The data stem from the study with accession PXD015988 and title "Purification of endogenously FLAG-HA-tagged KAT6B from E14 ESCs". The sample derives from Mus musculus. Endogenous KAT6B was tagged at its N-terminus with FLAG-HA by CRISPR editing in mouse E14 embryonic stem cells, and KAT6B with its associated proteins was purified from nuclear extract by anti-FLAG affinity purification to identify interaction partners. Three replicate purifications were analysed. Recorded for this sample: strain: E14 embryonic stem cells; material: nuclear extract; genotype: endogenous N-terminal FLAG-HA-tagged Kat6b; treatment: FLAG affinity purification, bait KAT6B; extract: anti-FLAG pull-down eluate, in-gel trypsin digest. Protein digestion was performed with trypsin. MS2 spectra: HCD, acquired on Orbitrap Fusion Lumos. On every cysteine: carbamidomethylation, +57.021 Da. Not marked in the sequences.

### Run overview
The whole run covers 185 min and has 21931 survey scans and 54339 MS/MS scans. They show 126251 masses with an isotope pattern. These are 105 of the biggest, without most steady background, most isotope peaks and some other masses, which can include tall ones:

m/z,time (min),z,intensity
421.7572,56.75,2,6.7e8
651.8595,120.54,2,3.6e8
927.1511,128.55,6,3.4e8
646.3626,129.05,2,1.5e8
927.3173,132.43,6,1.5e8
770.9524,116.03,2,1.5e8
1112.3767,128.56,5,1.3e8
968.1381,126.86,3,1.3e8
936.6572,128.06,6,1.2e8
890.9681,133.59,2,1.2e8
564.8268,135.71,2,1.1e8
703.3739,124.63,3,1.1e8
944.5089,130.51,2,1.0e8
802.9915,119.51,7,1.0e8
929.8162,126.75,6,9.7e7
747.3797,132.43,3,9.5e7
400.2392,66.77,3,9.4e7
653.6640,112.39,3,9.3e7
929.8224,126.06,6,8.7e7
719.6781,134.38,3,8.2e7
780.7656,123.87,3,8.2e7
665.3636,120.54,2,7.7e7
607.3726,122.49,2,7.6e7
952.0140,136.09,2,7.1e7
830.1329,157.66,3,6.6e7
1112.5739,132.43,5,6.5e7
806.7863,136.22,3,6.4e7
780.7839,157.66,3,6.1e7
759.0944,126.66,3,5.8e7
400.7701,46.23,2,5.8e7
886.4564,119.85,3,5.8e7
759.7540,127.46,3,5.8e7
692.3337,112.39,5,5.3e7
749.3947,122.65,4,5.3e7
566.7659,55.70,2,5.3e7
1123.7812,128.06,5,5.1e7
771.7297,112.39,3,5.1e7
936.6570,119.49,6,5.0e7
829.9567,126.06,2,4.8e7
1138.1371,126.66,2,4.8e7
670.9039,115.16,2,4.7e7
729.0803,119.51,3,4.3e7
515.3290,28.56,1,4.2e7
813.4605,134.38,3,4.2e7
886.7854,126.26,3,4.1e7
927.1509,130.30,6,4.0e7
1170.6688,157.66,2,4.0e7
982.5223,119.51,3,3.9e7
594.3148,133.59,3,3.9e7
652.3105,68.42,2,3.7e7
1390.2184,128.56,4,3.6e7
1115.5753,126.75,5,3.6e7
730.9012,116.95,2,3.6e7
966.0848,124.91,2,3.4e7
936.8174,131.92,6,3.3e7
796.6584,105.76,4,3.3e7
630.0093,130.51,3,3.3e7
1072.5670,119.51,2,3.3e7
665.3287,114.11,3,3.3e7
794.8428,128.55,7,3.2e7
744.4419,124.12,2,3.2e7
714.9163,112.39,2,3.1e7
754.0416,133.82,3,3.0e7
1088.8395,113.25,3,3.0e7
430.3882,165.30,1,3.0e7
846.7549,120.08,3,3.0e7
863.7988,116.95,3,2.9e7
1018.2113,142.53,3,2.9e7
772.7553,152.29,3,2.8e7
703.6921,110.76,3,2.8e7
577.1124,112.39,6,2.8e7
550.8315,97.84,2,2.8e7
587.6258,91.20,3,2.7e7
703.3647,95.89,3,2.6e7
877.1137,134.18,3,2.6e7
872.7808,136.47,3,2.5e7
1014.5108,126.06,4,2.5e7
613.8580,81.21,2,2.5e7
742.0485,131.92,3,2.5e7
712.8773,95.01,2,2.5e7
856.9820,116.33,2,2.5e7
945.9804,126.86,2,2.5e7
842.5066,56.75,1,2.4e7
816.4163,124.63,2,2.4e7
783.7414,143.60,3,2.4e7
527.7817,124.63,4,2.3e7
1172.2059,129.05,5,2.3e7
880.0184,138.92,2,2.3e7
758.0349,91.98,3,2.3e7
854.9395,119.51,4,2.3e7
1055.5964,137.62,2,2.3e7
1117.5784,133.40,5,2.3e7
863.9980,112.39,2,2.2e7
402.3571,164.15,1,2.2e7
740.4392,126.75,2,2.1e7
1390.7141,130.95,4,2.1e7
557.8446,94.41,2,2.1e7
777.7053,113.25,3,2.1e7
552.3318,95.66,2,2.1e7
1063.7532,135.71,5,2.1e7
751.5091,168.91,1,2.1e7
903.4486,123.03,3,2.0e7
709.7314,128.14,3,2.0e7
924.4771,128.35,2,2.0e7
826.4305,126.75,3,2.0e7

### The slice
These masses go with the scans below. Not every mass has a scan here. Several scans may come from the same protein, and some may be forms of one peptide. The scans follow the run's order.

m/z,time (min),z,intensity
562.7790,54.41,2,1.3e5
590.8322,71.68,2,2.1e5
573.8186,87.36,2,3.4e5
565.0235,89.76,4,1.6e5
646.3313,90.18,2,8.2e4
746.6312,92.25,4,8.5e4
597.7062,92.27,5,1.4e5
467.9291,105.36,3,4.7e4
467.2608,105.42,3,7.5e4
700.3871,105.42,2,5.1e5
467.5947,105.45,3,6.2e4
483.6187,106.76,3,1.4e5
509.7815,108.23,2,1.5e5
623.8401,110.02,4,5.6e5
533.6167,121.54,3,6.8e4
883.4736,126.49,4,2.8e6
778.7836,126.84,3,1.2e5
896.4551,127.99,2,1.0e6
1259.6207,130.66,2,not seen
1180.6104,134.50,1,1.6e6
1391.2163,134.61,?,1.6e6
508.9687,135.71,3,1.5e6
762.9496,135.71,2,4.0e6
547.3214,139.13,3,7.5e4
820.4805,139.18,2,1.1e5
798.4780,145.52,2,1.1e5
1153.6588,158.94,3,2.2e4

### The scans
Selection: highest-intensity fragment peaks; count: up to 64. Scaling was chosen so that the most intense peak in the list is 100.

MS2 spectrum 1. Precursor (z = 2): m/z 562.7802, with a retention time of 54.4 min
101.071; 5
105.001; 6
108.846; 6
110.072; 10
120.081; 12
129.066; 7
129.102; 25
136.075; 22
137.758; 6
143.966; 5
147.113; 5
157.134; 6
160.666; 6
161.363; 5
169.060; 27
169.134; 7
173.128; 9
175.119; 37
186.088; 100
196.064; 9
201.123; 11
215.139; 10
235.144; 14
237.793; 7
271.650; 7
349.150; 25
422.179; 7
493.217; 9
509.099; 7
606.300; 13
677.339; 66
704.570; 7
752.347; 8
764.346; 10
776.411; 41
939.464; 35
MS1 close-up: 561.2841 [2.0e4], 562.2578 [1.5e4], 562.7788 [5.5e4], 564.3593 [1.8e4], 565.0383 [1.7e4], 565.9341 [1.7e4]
Proposed peptide: GQYVALACSR
Confidence: confident, 99%
What each peak is: 186.09 b2+ | 677.34 y6+ | 776.41 y7+ | 175.12 y1+ | 939.46 y8+ | 169.06 b2-NH3+ | 349.15 b3+ | 136.08 immonium Y | 606.30 y5+ | 493.22 y4+ | 422.18 y3+ | 101.07 immonium Q

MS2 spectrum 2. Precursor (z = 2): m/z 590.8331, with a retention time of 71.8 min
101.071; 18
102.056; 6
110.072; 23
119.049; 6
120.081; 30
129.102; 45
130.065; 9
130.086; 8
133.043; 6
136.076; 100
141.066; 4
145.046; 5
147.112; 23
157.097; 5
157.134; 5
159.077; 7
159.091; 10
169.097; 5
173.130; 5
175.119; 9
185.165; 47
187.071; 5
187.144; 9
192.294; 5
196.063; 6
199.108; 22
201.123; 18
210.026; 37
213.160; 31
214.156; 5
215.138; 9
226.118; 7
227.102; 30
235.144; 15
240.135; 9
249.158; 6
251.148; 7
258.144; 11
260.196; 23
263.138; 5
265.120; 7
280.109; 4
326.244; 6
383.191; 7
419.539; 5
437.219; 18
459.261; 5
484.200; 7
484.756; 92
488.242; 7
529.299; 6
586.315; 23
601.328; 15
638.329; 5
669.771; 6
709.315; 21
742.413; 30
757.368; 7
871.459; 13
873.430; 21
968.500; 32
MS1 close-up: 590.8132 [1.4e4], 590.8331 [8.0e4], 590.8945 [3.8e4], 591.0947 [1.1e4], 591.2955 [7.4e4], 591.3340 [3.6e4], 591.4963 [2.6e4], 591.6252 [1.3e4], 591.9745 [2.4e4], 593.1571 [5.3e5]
Proposed peptide: VLPEGVGPGDIK
Confidence: confident, 99%
What each peak is: 484.76 y10++ | 185.17 a2+ | 129.10 y1-H2O+ | 968.50 y10+ | 213.16 b2+ | 742.41 y8+ | 147.11 y1+ | 586.32 y6+ | 260.20 y2+ | 871.46 y9+ | 130.09 y1-NH3+ | 383.19 internal-PEGV | 529.30 y5+ | 102.06 immonium E

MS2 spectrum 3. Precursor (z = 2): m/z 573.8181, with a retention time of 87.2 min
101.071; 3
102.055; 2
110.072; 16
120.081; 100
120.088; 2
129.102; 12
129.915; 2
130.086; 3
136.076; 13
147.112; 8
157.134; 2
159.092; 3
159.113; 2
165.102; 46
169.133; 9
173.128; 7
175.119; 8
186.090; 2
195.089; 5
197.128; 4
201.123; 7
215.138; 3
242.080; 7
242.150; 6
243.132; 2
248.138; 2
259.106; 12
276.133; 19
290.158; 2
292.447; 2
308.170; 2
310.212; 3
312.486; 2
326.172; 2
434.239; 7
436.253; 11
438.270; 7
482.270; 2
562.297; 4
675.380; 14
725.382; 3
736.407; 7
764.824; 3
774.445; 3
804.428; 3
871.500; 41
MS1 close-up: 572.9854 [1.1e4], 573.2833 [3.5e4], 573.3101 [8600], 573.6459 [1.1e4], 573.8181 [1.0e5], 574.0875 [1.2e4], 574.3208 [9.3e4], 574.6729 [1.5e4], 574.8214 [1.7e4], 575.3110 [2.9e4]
Proposed peptide: FQPVLQWTK
Confidence: confident, 99%
What each peak is: 120.08 immonium F | 871.50 y7+ | 276.13 b2+ | 675.38 y5+ | 259.11 b2-NH3+ | 129.10 y1-H2O+ | 436.25 y7++ | 169.13 internal-PV-CO | 147.11 y1+ | 434.24 y3+ | 438.27 internal-QPVL | 242.15 internal-LQ | 197.13 internal-PV | 562.30 y4+ | 774.45 y6+ | 310.21 internal-PVL | 101.07 immonium Q | 159.09 immonium W | 130.09 y1-NH3+ | 248.14 a2+

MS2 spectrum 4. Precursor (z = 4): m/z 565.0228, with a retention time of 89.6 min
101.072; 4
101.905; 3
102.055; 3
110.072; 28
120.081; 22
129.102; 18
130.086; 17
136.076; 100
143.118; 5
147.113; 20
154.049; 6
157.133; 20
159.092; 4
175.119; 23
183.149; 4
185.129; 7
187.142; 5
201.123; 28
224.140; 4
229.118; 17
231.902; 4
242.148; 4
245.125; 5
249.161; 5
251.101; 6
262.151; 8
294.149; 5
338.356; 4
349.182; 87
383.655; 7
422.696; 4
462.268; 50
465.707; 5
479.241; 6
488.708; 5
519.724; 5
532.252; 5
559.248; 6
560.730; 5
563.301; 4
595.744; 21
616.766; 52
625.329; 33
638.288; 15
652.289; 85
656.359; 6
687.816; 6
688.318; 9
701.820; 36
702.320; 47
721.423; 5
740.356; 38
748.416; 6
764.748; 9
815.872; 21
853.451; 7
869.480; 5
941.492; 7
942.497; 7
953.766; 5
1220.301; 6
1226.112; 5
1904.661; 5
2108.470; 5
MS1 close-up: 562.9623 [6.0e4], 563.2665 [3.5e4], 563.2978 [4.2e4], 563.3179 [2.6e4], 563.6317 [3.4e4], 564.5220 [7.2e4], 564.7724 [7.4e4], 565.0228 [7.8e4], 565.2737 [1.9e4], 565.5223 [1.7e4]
Proposed peptide: LPQHCAHLCDAVIDYLSSR selected as M+2
Confidence: confident, 99%
What each peak is: 136.08 immonium Y | 349.18 y3+ | 652.29 b11++ | 616.77 b10++ | 462.27 y4+ | 702.32 b12++ M+1 | 740.36 y6+ | 701.82 b12++ | 625.33 y5+ | 110.07 immonium H | 201.12 internal-LS | 175.12 y1+ | 815.87 b14++ | 229.12 internal-ID | 262.15 y2+ | 853.45 y7+ | 559.25 b9++ | 479.24 b8++ | 245.13 y2-NH3+ | 422.70 b7++ | 183.15 a2+ | 101.07 immonium Q

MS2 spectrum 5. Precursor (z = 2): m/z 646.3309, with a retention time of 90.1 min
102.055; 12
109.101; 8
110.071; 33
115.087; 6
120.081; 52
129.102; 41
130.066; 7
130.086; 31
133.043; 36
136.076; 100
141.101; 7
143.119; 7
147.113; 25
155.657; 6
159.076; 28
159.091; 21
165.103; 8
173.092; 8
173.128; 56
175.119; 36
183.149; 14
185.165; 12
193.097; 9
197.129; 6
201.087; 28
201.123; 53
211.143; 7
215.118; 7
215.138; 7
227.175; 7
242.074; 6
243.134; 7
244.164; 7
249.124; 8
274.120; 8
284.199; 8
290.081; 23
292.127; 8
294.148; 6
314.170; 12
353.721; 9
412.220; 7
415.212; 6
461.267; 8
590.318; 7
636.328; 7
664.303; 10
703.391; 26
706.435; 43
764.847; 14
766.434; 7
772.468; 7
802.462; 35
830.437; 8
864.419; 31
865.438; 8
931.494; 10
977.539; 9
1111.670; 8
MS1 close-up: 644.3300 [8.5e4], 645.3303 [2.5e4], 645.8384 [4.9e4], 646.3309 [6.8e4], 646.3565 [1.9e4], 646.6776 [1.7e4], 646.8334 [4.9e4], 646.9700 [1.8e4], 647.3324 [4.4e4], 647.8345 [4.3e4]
Proposed peptide: SLCEVIESNLK
Confidence: confident, 99%
What each peak is: 173.13 a2+ | 201.12 b2+ | 129.10 y1-H2O+ | 133.04 immonium C(cam) | 802.46 y7+ | 130.09 y1-NH3+ | 703.39 y6+ | 147.11 y1+ | 102.06 immonium E | 931.49 y8+ | 461.27 y4+ | 590.32 y5+

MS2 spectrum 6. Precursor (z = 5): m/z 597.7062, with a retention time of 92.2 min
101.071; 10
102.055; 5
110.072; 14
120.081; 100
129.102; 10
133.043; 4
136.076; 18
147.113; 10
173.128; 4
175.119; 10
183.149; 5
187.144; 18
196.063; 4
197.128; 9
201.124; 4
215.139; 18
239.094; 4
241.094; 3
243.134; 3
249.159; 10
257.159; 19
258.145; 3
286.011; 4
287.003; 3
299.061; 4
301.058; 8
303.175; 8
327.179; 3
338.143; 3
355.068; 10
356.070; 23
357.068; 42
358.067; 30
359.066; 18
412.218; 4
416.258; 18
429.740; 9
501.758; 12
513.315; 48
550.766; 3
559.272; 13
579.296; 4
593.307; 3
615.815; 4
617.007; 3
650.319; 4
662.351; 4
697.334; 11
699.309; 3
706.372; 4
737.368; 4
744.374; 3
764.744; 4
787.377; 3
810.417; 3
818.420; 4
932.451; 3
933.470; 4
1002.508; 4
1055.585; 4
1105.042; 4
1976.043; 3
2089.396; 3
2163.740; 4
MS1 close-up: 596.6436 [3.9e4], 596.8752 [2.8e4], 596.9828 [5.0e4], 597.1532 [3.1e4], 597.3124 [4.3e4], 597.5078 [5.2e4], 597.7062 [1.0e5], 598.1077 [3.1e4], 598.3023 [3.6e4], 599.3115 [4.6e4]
Proposed peptide: LYKDHFQGQLCSLAEHPIANFPLQR selected as M+2
Confidence: probable, 90%
What each peak is: 120.08 immonium F | 513.32 y4+ | 257.16 y4++ | 136.08 immonium Y | 416.26 y3+ | 110.07 immonium H | 559.27 b9++ | 175.12 y1+ | 249.16 a2+ | 101.07 immonium Q | 303.18 y2+ | 102.06 immonium E | 173.13 internal-SL-CO | 933.47 y16++ | 201.12 internal-SL | 615.82 b10++ | 133.04 immonium C(cam) | 1105.04 b19++ | 1055.59 y9+ | 338.14 internal-AEH | 1976.04 y17-H2O+ | 932.45 b7+ | 787.38 b6-NH3+ | 550.77 b9-NH3++

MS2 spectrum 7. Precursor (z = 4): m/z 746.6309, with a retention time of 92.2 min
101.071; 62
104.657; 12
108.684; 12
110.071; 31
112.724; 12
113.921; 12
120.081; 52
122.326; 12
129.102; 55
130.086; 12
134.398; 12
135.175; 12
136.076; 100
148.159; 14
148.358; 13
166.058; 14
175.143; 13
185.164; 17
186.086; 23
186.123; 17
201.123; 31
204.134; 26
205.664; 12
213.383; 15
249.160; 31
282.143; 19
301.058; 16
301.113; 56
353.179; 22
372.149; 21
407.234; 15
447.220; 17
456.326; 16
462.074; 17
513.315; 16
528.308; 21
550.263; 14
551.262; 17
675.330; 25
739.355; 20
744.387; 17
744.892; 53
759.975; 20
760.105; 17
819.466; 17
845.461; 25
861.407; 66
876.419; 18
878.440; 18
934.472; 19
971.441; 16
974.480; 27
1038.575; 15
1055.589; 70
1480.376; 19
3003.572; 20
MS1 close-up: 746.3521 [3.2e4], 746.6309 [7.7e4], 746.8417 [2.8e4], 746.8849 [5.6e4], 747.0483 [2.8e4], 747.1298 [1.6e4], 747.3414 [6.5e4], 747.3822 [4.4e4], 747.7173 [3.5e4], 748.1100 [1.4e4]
Proposed peptide: LYKDHFQGQLCSLAEHPIANFPLQR selected as M+1
Confidence: possible, 60%
What each peak is: 136.08 immonium Y | 1055.59 y9+ | 101.07 immonium Q | 744.89 y13-NH3++ | 120.08 immonium F | 249.16 a2+ | 110.07 immonium H | 845.46 y7+ | 528.31 y9++ | 739.36 b12++ | 513.32 y4+ | 1038.58 y9-NH3+ | 550.26 b9-H2O++

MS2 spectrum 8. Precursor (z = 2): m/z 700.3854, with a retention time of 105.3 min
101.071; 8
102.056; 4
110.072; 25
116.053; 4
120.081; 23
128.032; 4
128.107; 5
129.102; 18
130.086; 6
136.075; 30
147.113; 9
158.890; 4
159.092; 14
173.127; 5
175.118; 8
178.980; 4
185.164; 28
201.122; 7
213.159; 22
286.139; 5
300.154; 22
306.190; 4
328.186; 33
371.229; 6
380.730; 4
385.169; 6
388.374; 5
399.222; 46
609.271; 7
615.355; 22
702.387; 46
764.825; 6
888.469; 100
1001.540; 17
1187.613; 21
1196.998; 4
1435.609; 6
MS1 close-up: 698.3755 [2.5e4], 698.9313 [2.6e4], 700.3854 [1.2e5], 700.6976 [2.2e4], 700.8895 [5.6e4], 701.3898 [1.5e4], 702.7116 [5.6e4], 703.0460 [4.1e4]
Proposed peptide: VLDAIWSGAALGAR
Confidence: confident, 99%
What each peak is: 888.47 y9+ | 702.39 y8+ | 399.22 b4+ | 328.19 b3+ | 185.16 a2+ | 213.16 b2+ | 615.36 y7+ | 300.15 internal-LDA | 1187.61 y12+ | 1001.54 y10+ | 159.09 immonium W | 175.12 y1+ | 371.23 a4+

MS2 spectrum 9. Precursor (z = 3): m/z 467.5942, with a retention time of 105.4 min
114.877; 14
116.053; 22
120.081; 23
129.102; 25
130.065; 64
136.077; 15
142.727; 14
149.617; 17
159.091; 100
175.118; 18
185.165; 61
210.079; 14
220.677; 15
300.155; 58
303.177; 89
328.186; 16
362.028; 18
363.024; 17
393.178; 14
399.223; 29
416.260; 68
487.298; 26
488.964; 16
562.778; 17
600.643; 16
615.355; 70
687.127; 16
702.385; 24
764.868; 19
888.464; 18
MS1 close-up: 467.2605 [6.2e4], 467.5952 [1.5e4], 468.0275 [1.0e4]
Proposed peptide: VLDAIWSGAALGAR selected as M+1
Confidence: confident, 99%
What each peak is: 159.09 immonium W | 303.18 y3+ | 615.36 y7+ | 416.26 y4+ | 185.17 a2+ | 300.16 internal-LDA | 399.22 b4+ | 487.30 y5+ | 702.39 y8+ | 175.12 y1+ | 888.46 y9+ | 328.19 b3+

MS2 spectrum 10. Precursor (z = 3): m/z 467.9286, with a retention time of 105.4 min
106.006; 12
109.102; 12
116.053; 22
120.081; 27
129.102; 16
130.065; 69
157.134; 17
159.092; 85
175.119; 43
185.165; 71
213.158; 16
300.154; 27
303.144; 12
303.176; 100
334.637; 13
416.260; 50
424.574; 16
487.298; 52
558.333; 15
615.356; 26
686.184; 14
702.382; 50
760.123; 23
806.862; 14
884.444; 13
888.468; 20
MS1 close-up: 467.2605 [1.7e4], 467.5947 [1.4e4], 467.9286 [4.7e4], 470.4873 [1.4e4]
Proposed peptide: VLDAIWSGAALGAR selected as M+2
Confidence: confident, 99%
What each peak is: 303.18 y3+ | 159.09 immonium W | 185.17 a2+ | 487.30 y5+ | 416.26 y4+ | 702.38 y8+ | 175.12 y1+ | 300.15 internal-LDA | 615.36 y7+ | 888.47 y9+ | 213.16 b2+ | 558.33 y6+

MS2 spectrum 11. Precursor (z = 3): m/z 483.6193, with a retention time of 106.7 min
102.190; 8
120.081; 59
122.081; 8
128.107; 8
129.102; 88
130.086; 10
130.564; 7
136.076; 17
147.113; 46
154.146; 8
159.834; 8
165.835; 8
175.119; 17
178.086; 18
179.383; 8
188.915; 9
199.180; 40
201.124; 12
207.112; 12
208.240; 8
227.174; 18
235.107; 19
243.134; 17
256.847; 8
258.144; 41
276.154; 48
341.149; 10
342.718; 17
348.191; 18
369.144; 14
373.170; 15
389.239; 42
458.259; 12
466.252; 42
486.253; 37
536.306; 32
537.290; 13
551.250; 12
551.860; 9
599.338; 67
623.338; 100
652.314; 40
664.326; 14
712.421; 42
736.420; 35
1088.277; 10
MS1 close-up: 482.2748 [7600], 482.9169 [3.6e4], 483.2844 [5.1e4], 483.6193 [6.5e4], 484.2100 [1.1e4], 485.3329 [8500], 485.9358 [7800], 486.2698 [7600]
Proposed peptide: none found

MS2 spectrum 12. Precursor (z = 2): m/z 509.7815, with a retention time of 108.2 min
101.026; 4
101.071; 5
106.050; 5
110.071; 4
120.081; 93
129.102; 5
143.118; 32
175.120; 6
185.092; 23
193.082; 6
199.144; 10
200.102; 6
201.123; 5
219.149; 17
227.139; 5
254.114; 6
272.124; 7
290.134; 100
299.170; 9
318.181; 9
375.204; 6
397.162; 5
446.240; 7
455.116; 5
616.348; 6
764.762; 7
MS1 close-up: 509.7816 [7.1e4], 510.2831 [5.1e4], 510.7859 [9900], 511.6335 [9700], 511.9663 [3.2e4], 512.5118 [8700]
Proposed peptide: GLFVQALPSS
Confidence: confident, 99%
What each peak is: 290.13 y3+ | 120.08 immonium F | 143.12 a2+ | 185.09 internal-PS | 318.18 b3+ | 299.17 internal-VQA | 446.24 internal-FVQA | 272.12 y3-H2O+ | 193.08 y2+ | 616.35 b6+ | 200.10 internal-QA | 375.20 internal-FVQ | 101.07 immonium Q | 106.05 y1+

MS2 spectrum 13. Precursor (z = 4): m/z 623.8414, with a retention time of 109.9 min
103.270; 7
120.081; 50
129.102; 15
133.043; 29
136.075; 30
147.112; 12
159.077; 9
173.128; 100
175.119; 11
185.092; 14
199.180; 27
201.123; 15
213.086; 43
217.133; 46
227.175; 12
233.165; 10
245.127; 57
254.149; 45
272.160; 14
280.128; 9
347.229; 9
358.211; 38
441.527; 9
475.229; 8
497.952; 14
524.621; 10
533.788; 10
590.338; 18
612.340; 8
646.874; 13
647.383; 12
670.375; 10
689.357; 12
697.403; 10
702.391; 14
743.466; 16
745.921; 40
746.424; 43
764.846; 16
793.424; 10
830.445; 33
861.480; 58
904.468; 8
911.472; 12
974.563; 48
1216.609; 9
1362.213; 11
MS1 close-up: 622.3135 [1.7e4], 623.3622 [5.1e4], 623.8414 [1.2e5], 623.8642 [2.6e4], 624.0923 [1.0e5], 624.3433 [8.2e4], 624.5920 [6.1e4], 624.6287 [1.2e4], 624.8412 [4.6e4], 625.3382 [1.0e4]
Proposed peptide: SLPFIIGCNPTILHVHELYIR
Confidence: probable, 90%
What each peak is: 173.13 a2+ | 120.08 immonium F | 746.42 y12++ M+1 | 745.92 y12++ | 358.21 internal-LPF | 830.45 y6+ | 136.08 immonium Y | 133.04 immonium C(cam) | 590.34 y9++ | 201.12 b2+ | 646.87 y10++ | 911.47 y15++ | 175.12 y1+ | 697.40 y11++ | 533.79 y8++

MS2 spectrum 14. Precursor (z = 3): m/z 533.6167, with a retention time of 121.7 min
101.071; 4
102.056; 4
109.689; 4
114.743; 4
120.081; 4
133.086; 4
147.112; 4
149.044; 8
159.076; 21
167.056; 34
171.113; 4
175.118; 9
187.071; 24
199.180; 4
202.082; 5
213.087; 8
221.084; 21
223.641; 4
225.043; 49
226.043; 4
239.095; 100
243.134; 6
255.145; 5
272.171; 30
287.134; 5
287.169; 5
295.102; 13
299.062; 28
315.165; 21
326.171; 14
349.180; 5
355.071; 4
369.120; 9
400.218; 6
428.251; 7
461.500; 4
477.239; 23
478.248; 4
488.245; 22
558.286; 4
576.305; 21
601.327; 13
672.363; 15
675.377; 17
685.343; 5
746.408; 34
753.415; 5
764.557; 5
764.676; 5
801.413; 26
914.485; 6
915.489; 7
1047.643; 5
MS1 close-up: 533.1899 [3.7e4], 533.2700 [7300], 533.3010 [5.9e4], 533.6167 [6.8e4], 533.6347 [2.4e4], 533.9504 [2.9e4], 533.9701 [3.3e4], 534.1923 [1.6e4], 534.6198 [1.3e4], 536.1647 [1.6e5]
Proposed peptide: DAVSAQLLEALSEPR
Confidence: confident, 99%
What each peak is: 272.17 y2+ | 801.41 y7+ | 187.07 b2+ | 488.25 y4+ | 159.08 a2+ | 672.36 y6+ | 601.33 y5+ | 175.12 y1+ | 400.22 internal-SAQL | 914.49 y8+ | 685.34 b7+ | 287.13 internal-SAQ | 255.15 y2-NH3+ | 101.07 immonium Q | 102.06 immonium E
Likely interfering peptide: NSLLPDIVAVVQSSR (3+), giving 202.08 b2+ | 315.17 b3+ | 349.18 y3+ | 428.25 b4+ | 477.24 y4+ | 576.31 y5+ | 675.38 y6+ | 746.41 y7+

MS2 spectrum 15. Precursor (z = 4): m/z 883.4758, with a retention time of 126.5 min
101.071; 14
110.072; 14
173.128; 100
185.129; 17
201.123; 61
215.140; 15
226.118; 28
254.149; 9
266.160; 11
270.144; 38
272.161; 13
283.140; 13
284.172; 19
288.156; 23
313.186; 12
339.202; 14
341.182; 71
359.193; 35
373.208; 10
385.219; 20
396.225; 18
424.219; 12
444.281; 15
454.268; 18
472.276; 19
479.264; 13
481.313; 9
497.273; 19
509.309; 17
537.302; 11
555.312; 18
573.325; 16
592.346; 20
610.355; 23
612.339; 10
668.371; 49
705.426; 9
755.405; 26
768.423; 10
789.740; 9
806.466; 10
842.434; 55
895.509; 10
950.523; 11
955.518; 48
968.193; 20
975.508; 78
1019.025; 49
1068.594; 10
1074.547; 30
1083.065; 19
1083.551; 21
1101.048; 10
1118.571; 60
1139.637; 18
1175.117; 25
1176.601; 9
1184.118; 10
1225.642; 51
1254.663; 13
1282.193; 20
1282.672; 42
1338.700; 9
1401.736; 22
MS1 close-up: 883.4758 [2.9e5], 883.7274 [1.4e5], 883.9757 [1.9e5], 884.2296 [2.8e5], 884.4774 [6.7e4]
Proposed peptide: SLSALTGPQLLTLAQSPAGSHVFDAILSSPSVTHK
Confidence: confident, 99%
What each peak is: 173.13 a2+ | 975.51 y19++ | 341.18 b4-H2O+ | 201.12 b2+ | 1118.57 y22++ | 842.43 y8+ | 1225.64 y24++ | 668.37 y6+ | 1019.03 y20++ | 955.52 y9+ | 270.14 b3-H2O+ | 359.19 b4+ | 1074.55 y21-NH3++ | 226.12 internal-PQ | 755.41 y7+ | 1175.12 y23++ | 288.16 b3+ | 1401.74 y13+ | 385.22 y3+ | 1282.19 y25++ | 472.28 b5+ | 1083.07 y21++ | 284.17 y2+ | 454.27 b5-H2O+ | 555.31 b6-H2O+ | 1139.64 y11+ | 396.23 internal-GPQL | 185.13 internal-AL | 573.33 b6+ | 444.28 a5+ | 215.14 internal-LT | 110.07 immonium H | 101.07 immonium Q | 339.20 internal-PQL | 272.16 internal-LSA | 283.14 internal-GPQ | 1254.66 y12+ | 313.19 internal-LAQ | 950.52 b10-H2O+ | 266.16 y2-H2O+ | 373.21 internal-SALT | 612.34 b7-H2O+ | 1068.59 y10+ | 254.15 internal-LSA-H2O | 1338.70 y26++

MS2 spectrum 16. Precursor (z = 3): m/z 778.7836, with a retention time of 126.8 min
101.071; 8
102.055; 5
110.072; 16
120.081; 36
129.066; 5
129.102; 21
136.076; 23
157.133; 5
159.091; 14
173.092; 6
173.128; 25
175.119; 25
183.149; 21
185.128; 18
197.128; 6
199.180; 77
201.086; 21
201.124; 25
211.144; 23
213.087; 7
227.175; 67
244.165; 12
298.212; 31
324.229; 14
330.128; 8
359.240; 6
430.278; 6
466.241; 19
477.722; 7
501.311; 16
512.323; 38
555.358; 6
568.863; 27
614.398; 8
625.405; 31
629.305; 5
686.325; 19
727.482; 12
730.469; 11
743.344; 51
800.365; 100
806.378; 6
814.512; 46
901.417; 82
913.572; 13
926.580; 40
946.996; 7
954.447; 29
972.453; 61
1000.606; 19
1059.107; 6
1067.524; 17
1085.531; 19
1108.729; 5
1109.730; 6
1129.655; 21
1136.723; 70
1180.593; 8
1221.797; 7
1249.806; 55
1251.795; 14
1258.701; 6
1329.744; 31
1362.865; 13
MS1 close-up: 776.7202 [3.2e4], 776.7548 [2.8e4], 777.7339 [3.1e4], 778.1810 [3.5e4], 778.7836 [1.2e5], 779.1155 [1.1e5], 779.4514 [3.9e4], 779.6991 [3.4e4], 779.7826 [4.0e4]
Proposed peptide: SLFLLRPVPILLATGGGYAGYR
Confidence: confident, 99%
What each peak is: 800.37 y8+ | 901.42 y9+ | 1136.72 b10+ | 972.45 y10+ | 1249.81 b11+ | 743.34 y7+ | 926.58 b8+ | 512.32 b9++ | 120.08 immonium F | 625.41 b11++ | 954.45 y10-H2O+ | 568.86 b10++ | 173.13 a2+ | 201.12 b2+ | 175.12 y1+ | 211.14 internal-PI | 136.08 immonium Y | 183.15 internal-PI-CO | 466.24 y4+ | 1085.53 y11+ | 686.33 y6+ | 185.13 internal-LA | 1067.52 y11-H2O+ | 324.23 internal-PIL | 730.47 b6+ | 101.07 internal-AG-CO | 477.72 y10-H2O++ | 173.09 internal-AT | 197.13 internal-PV | 1059.11 y20-NH3++ | 1109.73 a10+ M+1 | 129.07 internal-AG | 1108.73 a10+ | 157.13 internal-LA-CO | 629.31 y5+
Likely interfering peptide: LIAEESVSLLAAALR (2+), giving 227.18 b2+ | 298.21 b3+ | 359.24 y3+ | 430.28 y4+ | 501.31 y5+ | 614.40 y6+ | 727.48 y7+ | 814.51 y8+ | 1129.66 y11+ | 1258.70 y12+ | 1329.74 y13+

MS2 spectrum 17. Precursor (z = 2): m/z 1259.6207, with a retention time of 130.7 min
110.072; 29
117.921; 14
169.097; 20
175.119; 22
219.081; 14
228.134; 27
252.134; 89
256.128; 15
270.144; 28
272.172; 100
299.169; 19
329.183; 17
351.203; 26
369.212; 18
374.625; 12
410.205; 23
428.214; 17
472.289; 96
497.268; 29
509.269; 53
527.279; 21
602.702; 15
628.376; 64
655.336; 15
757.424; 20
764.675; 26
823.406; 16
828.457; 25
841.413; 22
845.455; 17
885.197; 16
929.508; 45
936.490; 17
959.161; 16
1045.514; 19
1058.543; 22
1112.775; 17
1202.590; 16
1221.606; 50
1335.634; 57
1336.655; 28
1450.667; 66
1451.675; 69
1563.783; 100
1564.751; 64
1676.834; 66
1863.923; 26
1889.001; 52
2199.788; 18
Proposed peptide: ASPATVQWLLDN(deam)YETAEGVSLPR
Confidence: probable, 95%
What each peak is: 272.17 y2+ | 472.29 y4+ | 252.13 internal-PAT-H2O | 1451.68 y13+ | 628.38 y6+ | 1564.75 y14+ | 509.27 b6-H2O+ | 1221.61 y11+ | 929.51 y9+ | 497.27 internal-PATVQ | 1336.66 y12+ | 270.14 internal-PAT | 228.13 a3+ | 1863.92 y16+ | 828.46 y8+ | 410.21 b5-H2O+ | 841.41 b8+ | 175.12 y1+ | 1058.54 y10+ | 527.28 b6+ | 757.42 y7+ | 169.10 internal-PA | 369.21 internal-PATV | 428.21 b5+ | 936.49 b9-H2O+ | 329.18 internal-TVQ | 823.41 b8-H2O+ | 256.13 b3+ | 655.34 b7+

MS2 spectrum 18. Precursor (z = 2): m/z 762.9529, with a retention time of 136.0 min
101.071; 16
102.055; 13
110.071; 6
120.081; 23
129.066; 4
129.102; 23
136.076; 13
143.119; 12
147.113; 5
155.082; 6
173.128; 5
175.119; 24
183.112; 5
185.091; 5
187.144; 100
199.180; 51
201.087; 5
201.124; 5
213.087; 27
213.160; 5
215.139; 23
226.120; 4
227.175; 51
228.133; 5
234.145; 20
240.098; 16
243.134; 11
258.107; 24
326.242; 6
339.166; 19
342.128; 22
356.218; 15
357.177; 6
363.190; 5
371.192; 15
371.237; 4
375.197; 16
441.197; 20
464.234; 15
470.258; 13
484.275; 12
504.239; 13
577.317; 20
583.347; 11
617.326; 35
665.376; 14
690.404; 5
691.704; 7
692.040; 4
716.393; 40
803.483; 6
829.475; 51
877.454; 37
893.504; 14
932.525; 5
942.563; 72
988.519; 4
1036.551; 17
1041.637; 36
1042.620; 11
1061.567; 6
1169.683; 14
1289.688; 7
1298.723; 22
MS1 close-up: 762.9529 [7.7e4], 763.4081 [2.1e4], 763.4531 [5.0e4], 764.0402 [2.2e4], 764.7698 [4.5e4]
Proposed peptide: LLEQVLLVLEAER
Confidence: confident, 99%
What each peak is: 942.56 y8+ | 829.48 y7+ | 199.18 a2+ | 227.18 b2+ | 716.39 y6+ | 1041.64 y9+ | 617.33 y5+ | 175.12 y1+ | 258.11 internal-EQ | 1298.72 y11+ | 339.17 internal-EQV-H2O | 375.20 y3+ | 101.07 immonium Q | 240.10 internal-EQ-H2O | 371.19 internal-LEQ | 356.22 b3+ | 1169.68 y10+ | 504.24 y4+ | 102.06 immonium E | 470.26 internal-LEQV | 484.28 b4+ | 243.13 internal-LE | 583.35 b5+ | 357.18 internal-EQV | 326.24 internal-VLL | 228.13 internal-QV | 201.09 internal-EA | 213.16 internal-VL
Likely interfering peptide: TLPDEVLTKEVEELILTESK (3+), giving 147.11 y1+ | 215.14 b2+ | 234.15 y2+ | 363.19 y3+ | 464.23 y4+ | 577.32 y5+ | 690.40 y6+ | 803.48 y7+ | 932.53 y8+ | 1061.57 y9+ | 1289.69 y11+

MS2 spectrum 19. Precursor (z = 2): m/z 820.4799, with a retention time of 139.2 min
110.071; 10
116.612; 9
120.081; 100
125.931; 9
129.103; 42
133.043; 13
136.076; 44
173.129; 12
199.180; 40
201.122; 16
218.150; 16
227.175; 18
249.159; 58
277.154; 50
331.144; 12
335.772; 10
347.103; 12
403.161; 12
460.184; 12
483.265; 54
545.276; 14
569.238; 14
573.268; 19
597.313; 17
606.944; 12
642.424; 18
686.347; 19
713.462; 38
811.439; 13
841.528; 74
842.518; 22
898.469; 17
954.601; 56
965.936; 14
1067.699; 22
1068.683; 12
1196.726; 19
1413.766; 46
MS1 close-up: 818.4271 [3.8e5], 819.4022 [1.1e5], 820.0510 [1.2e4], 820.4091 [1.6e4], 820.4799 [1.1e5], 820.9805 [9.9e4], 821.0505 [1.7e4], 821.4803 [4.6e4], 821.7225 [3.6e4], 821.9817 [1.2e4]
Proposed peptide: ILGCELIQAAGILLR
Confidence: confident, 99%
What each peak is: 841.53 y8+ | 954.60 y9+ | 1413.77 y13+ | 199.18 a2+ | 713.46 y7+ | 1067.70 y10+ | 1196.73 y11+ | 686.35 b6+ | 573.27 b5+ | 642.42 y6+ | 227.18 b2+ | 133.04 immonium C(cam) | 331.14 internal-LGC | 460.18 internal-LGCE | 403.16 internal-CEL

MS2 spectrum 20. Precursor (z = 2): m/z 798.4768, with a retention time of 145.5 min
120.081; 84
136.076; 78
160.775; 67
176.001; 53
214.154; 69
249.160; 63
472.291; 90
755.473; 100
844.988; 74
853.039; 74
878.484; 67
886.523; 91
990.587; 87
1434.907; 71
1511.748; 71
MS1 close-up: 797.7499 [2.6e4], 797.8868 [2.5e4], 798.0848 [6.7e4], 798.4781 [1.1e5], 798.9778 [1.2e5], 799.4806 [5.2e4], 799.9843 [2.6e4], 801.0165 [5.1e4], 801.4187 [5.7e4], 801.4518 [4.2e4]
Proposed peptide: QLLLELMGILPTVR
Confidence: possible, 60%
What each peak is: 755.47 y7+ | 886.52 y8+ | 472.29 y4+ | 214.15 a2+

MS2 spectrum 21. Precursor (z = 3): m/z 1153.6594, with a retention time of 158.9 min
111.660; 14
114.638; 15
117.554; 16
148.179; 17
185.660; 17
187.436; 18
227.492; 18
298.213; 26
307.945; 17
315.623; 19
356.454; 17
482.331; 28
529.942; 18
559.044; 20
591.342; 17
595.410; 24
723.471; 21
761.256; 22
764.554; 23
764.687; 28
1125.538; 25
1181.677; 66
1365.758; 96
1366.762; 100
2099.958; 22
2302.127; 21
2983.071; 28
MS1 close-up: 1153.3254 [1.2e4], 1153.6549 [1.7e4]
Proposed peptide: ALLLALQPFGPCLQETLLLPSPGSAPSQIALLK selected as M+2
Confidence: possible, 60%
What each peak is: 1366.76 y14+ M+1 | 1365.76 y14+ | 1181.68 y12+ | 482.33 b5+ | 298.21 b3+ | 595.41 b6+ | 723.47 b7+ | 591.34 y12++

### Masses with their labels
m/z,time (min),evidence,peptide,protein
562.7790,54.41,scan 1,GQYVALACSR,Nop9
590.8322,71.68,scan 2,VLPEGVGPGDIK,Rfx1
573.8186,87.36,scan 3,FQPVLQWTK,Rfx1
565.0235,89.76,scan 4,LPQHCAHLCDAVIDYLSSR selected as M+2,Nop9
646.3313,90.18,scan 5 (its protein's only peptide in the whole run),SLCEVIESNLK,Casp8ap2 (rests on one peptide)
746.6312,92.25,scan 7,LYKDHFQGQLCSLAEHPIANFPLQR selected as M+1 (uncertain),"Nop9, if the peptide is right"
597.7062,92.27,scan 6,LYKDHFQGQLCSLAEHPIANFPLQR selected as M+2,Nop9
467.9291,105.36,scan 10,VLDAIWSGAALGAR selected as M+2,Nop9
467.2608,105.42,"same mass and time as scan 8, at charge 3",VLDAIWSGAALGAR,Nop9
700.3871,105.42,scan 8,VLDAIWSGAALGAR,Nop9
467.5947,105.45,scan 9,VLDAIWSGAALGAR selected as M+1,Nop9
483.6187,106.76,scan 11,not assigned,-
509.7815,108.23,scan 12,GLFVQALPSS,Rfx1
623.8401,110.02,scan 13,SLPFIIGCNPTILHVHELYIR,Bckdk
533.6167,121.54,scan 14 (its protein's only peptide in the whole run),DAVSAQLLEALSEPR,Dnd1 (rests on one peptide)
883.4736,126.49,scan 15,SLSALTGPQLLTLAQSPAGSHVFDAILSSPSVTHK,Nop9
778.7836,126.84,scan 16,SLFLLRPVPILLATGGGYAGYR,Pisd
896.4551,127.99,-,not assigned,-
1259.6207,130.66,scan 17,ASPATVQWLLDN(deam)YETAEGVSLPR,Rfx1
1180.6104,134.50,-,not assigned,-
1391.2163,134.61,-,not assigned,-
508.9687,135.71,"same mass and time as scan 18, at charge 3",LLEQVLLVLEAER,Nop9
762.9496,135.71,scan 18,LLEQVLLVLEAER,Nop9
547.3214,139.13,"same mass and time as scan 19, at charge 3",ILGCELIQAAGILLR,Ccnl1
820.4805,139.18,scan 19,ILGCELIQAAGILLR,Ccnl1
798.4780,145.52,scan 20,QLLLELMGILPTVR (uncertain),"Ints2, if the peptide is right"
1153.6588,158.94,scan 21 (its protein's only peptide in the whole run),ALLLALQPFGPCLQETLLLPSPGSAPSQIALLK selected as M+2 (uncertain),"Dnd1, if the peptide is right (rests on one peptide)"

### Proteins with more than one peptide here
- Scans 1, 4, 6, 8, 9, 10, 15 and 18: 6 peptides of Nucleolar protein 9 (Nop9, Q8BMC4). These scans cover residues 292-310, 331-343, 347-371, 505-539, 550-559 and 564-577 of its 636 residues. Scan 7 may belong here too.
- Scans 2, 3, 12 and 17: 4 peptides of MHC class II regulatory factor RFX1 (Rfx1, P48377). These scans cover residues 419-441, 579-590, 657-665 and 954-963 of its 963 residues.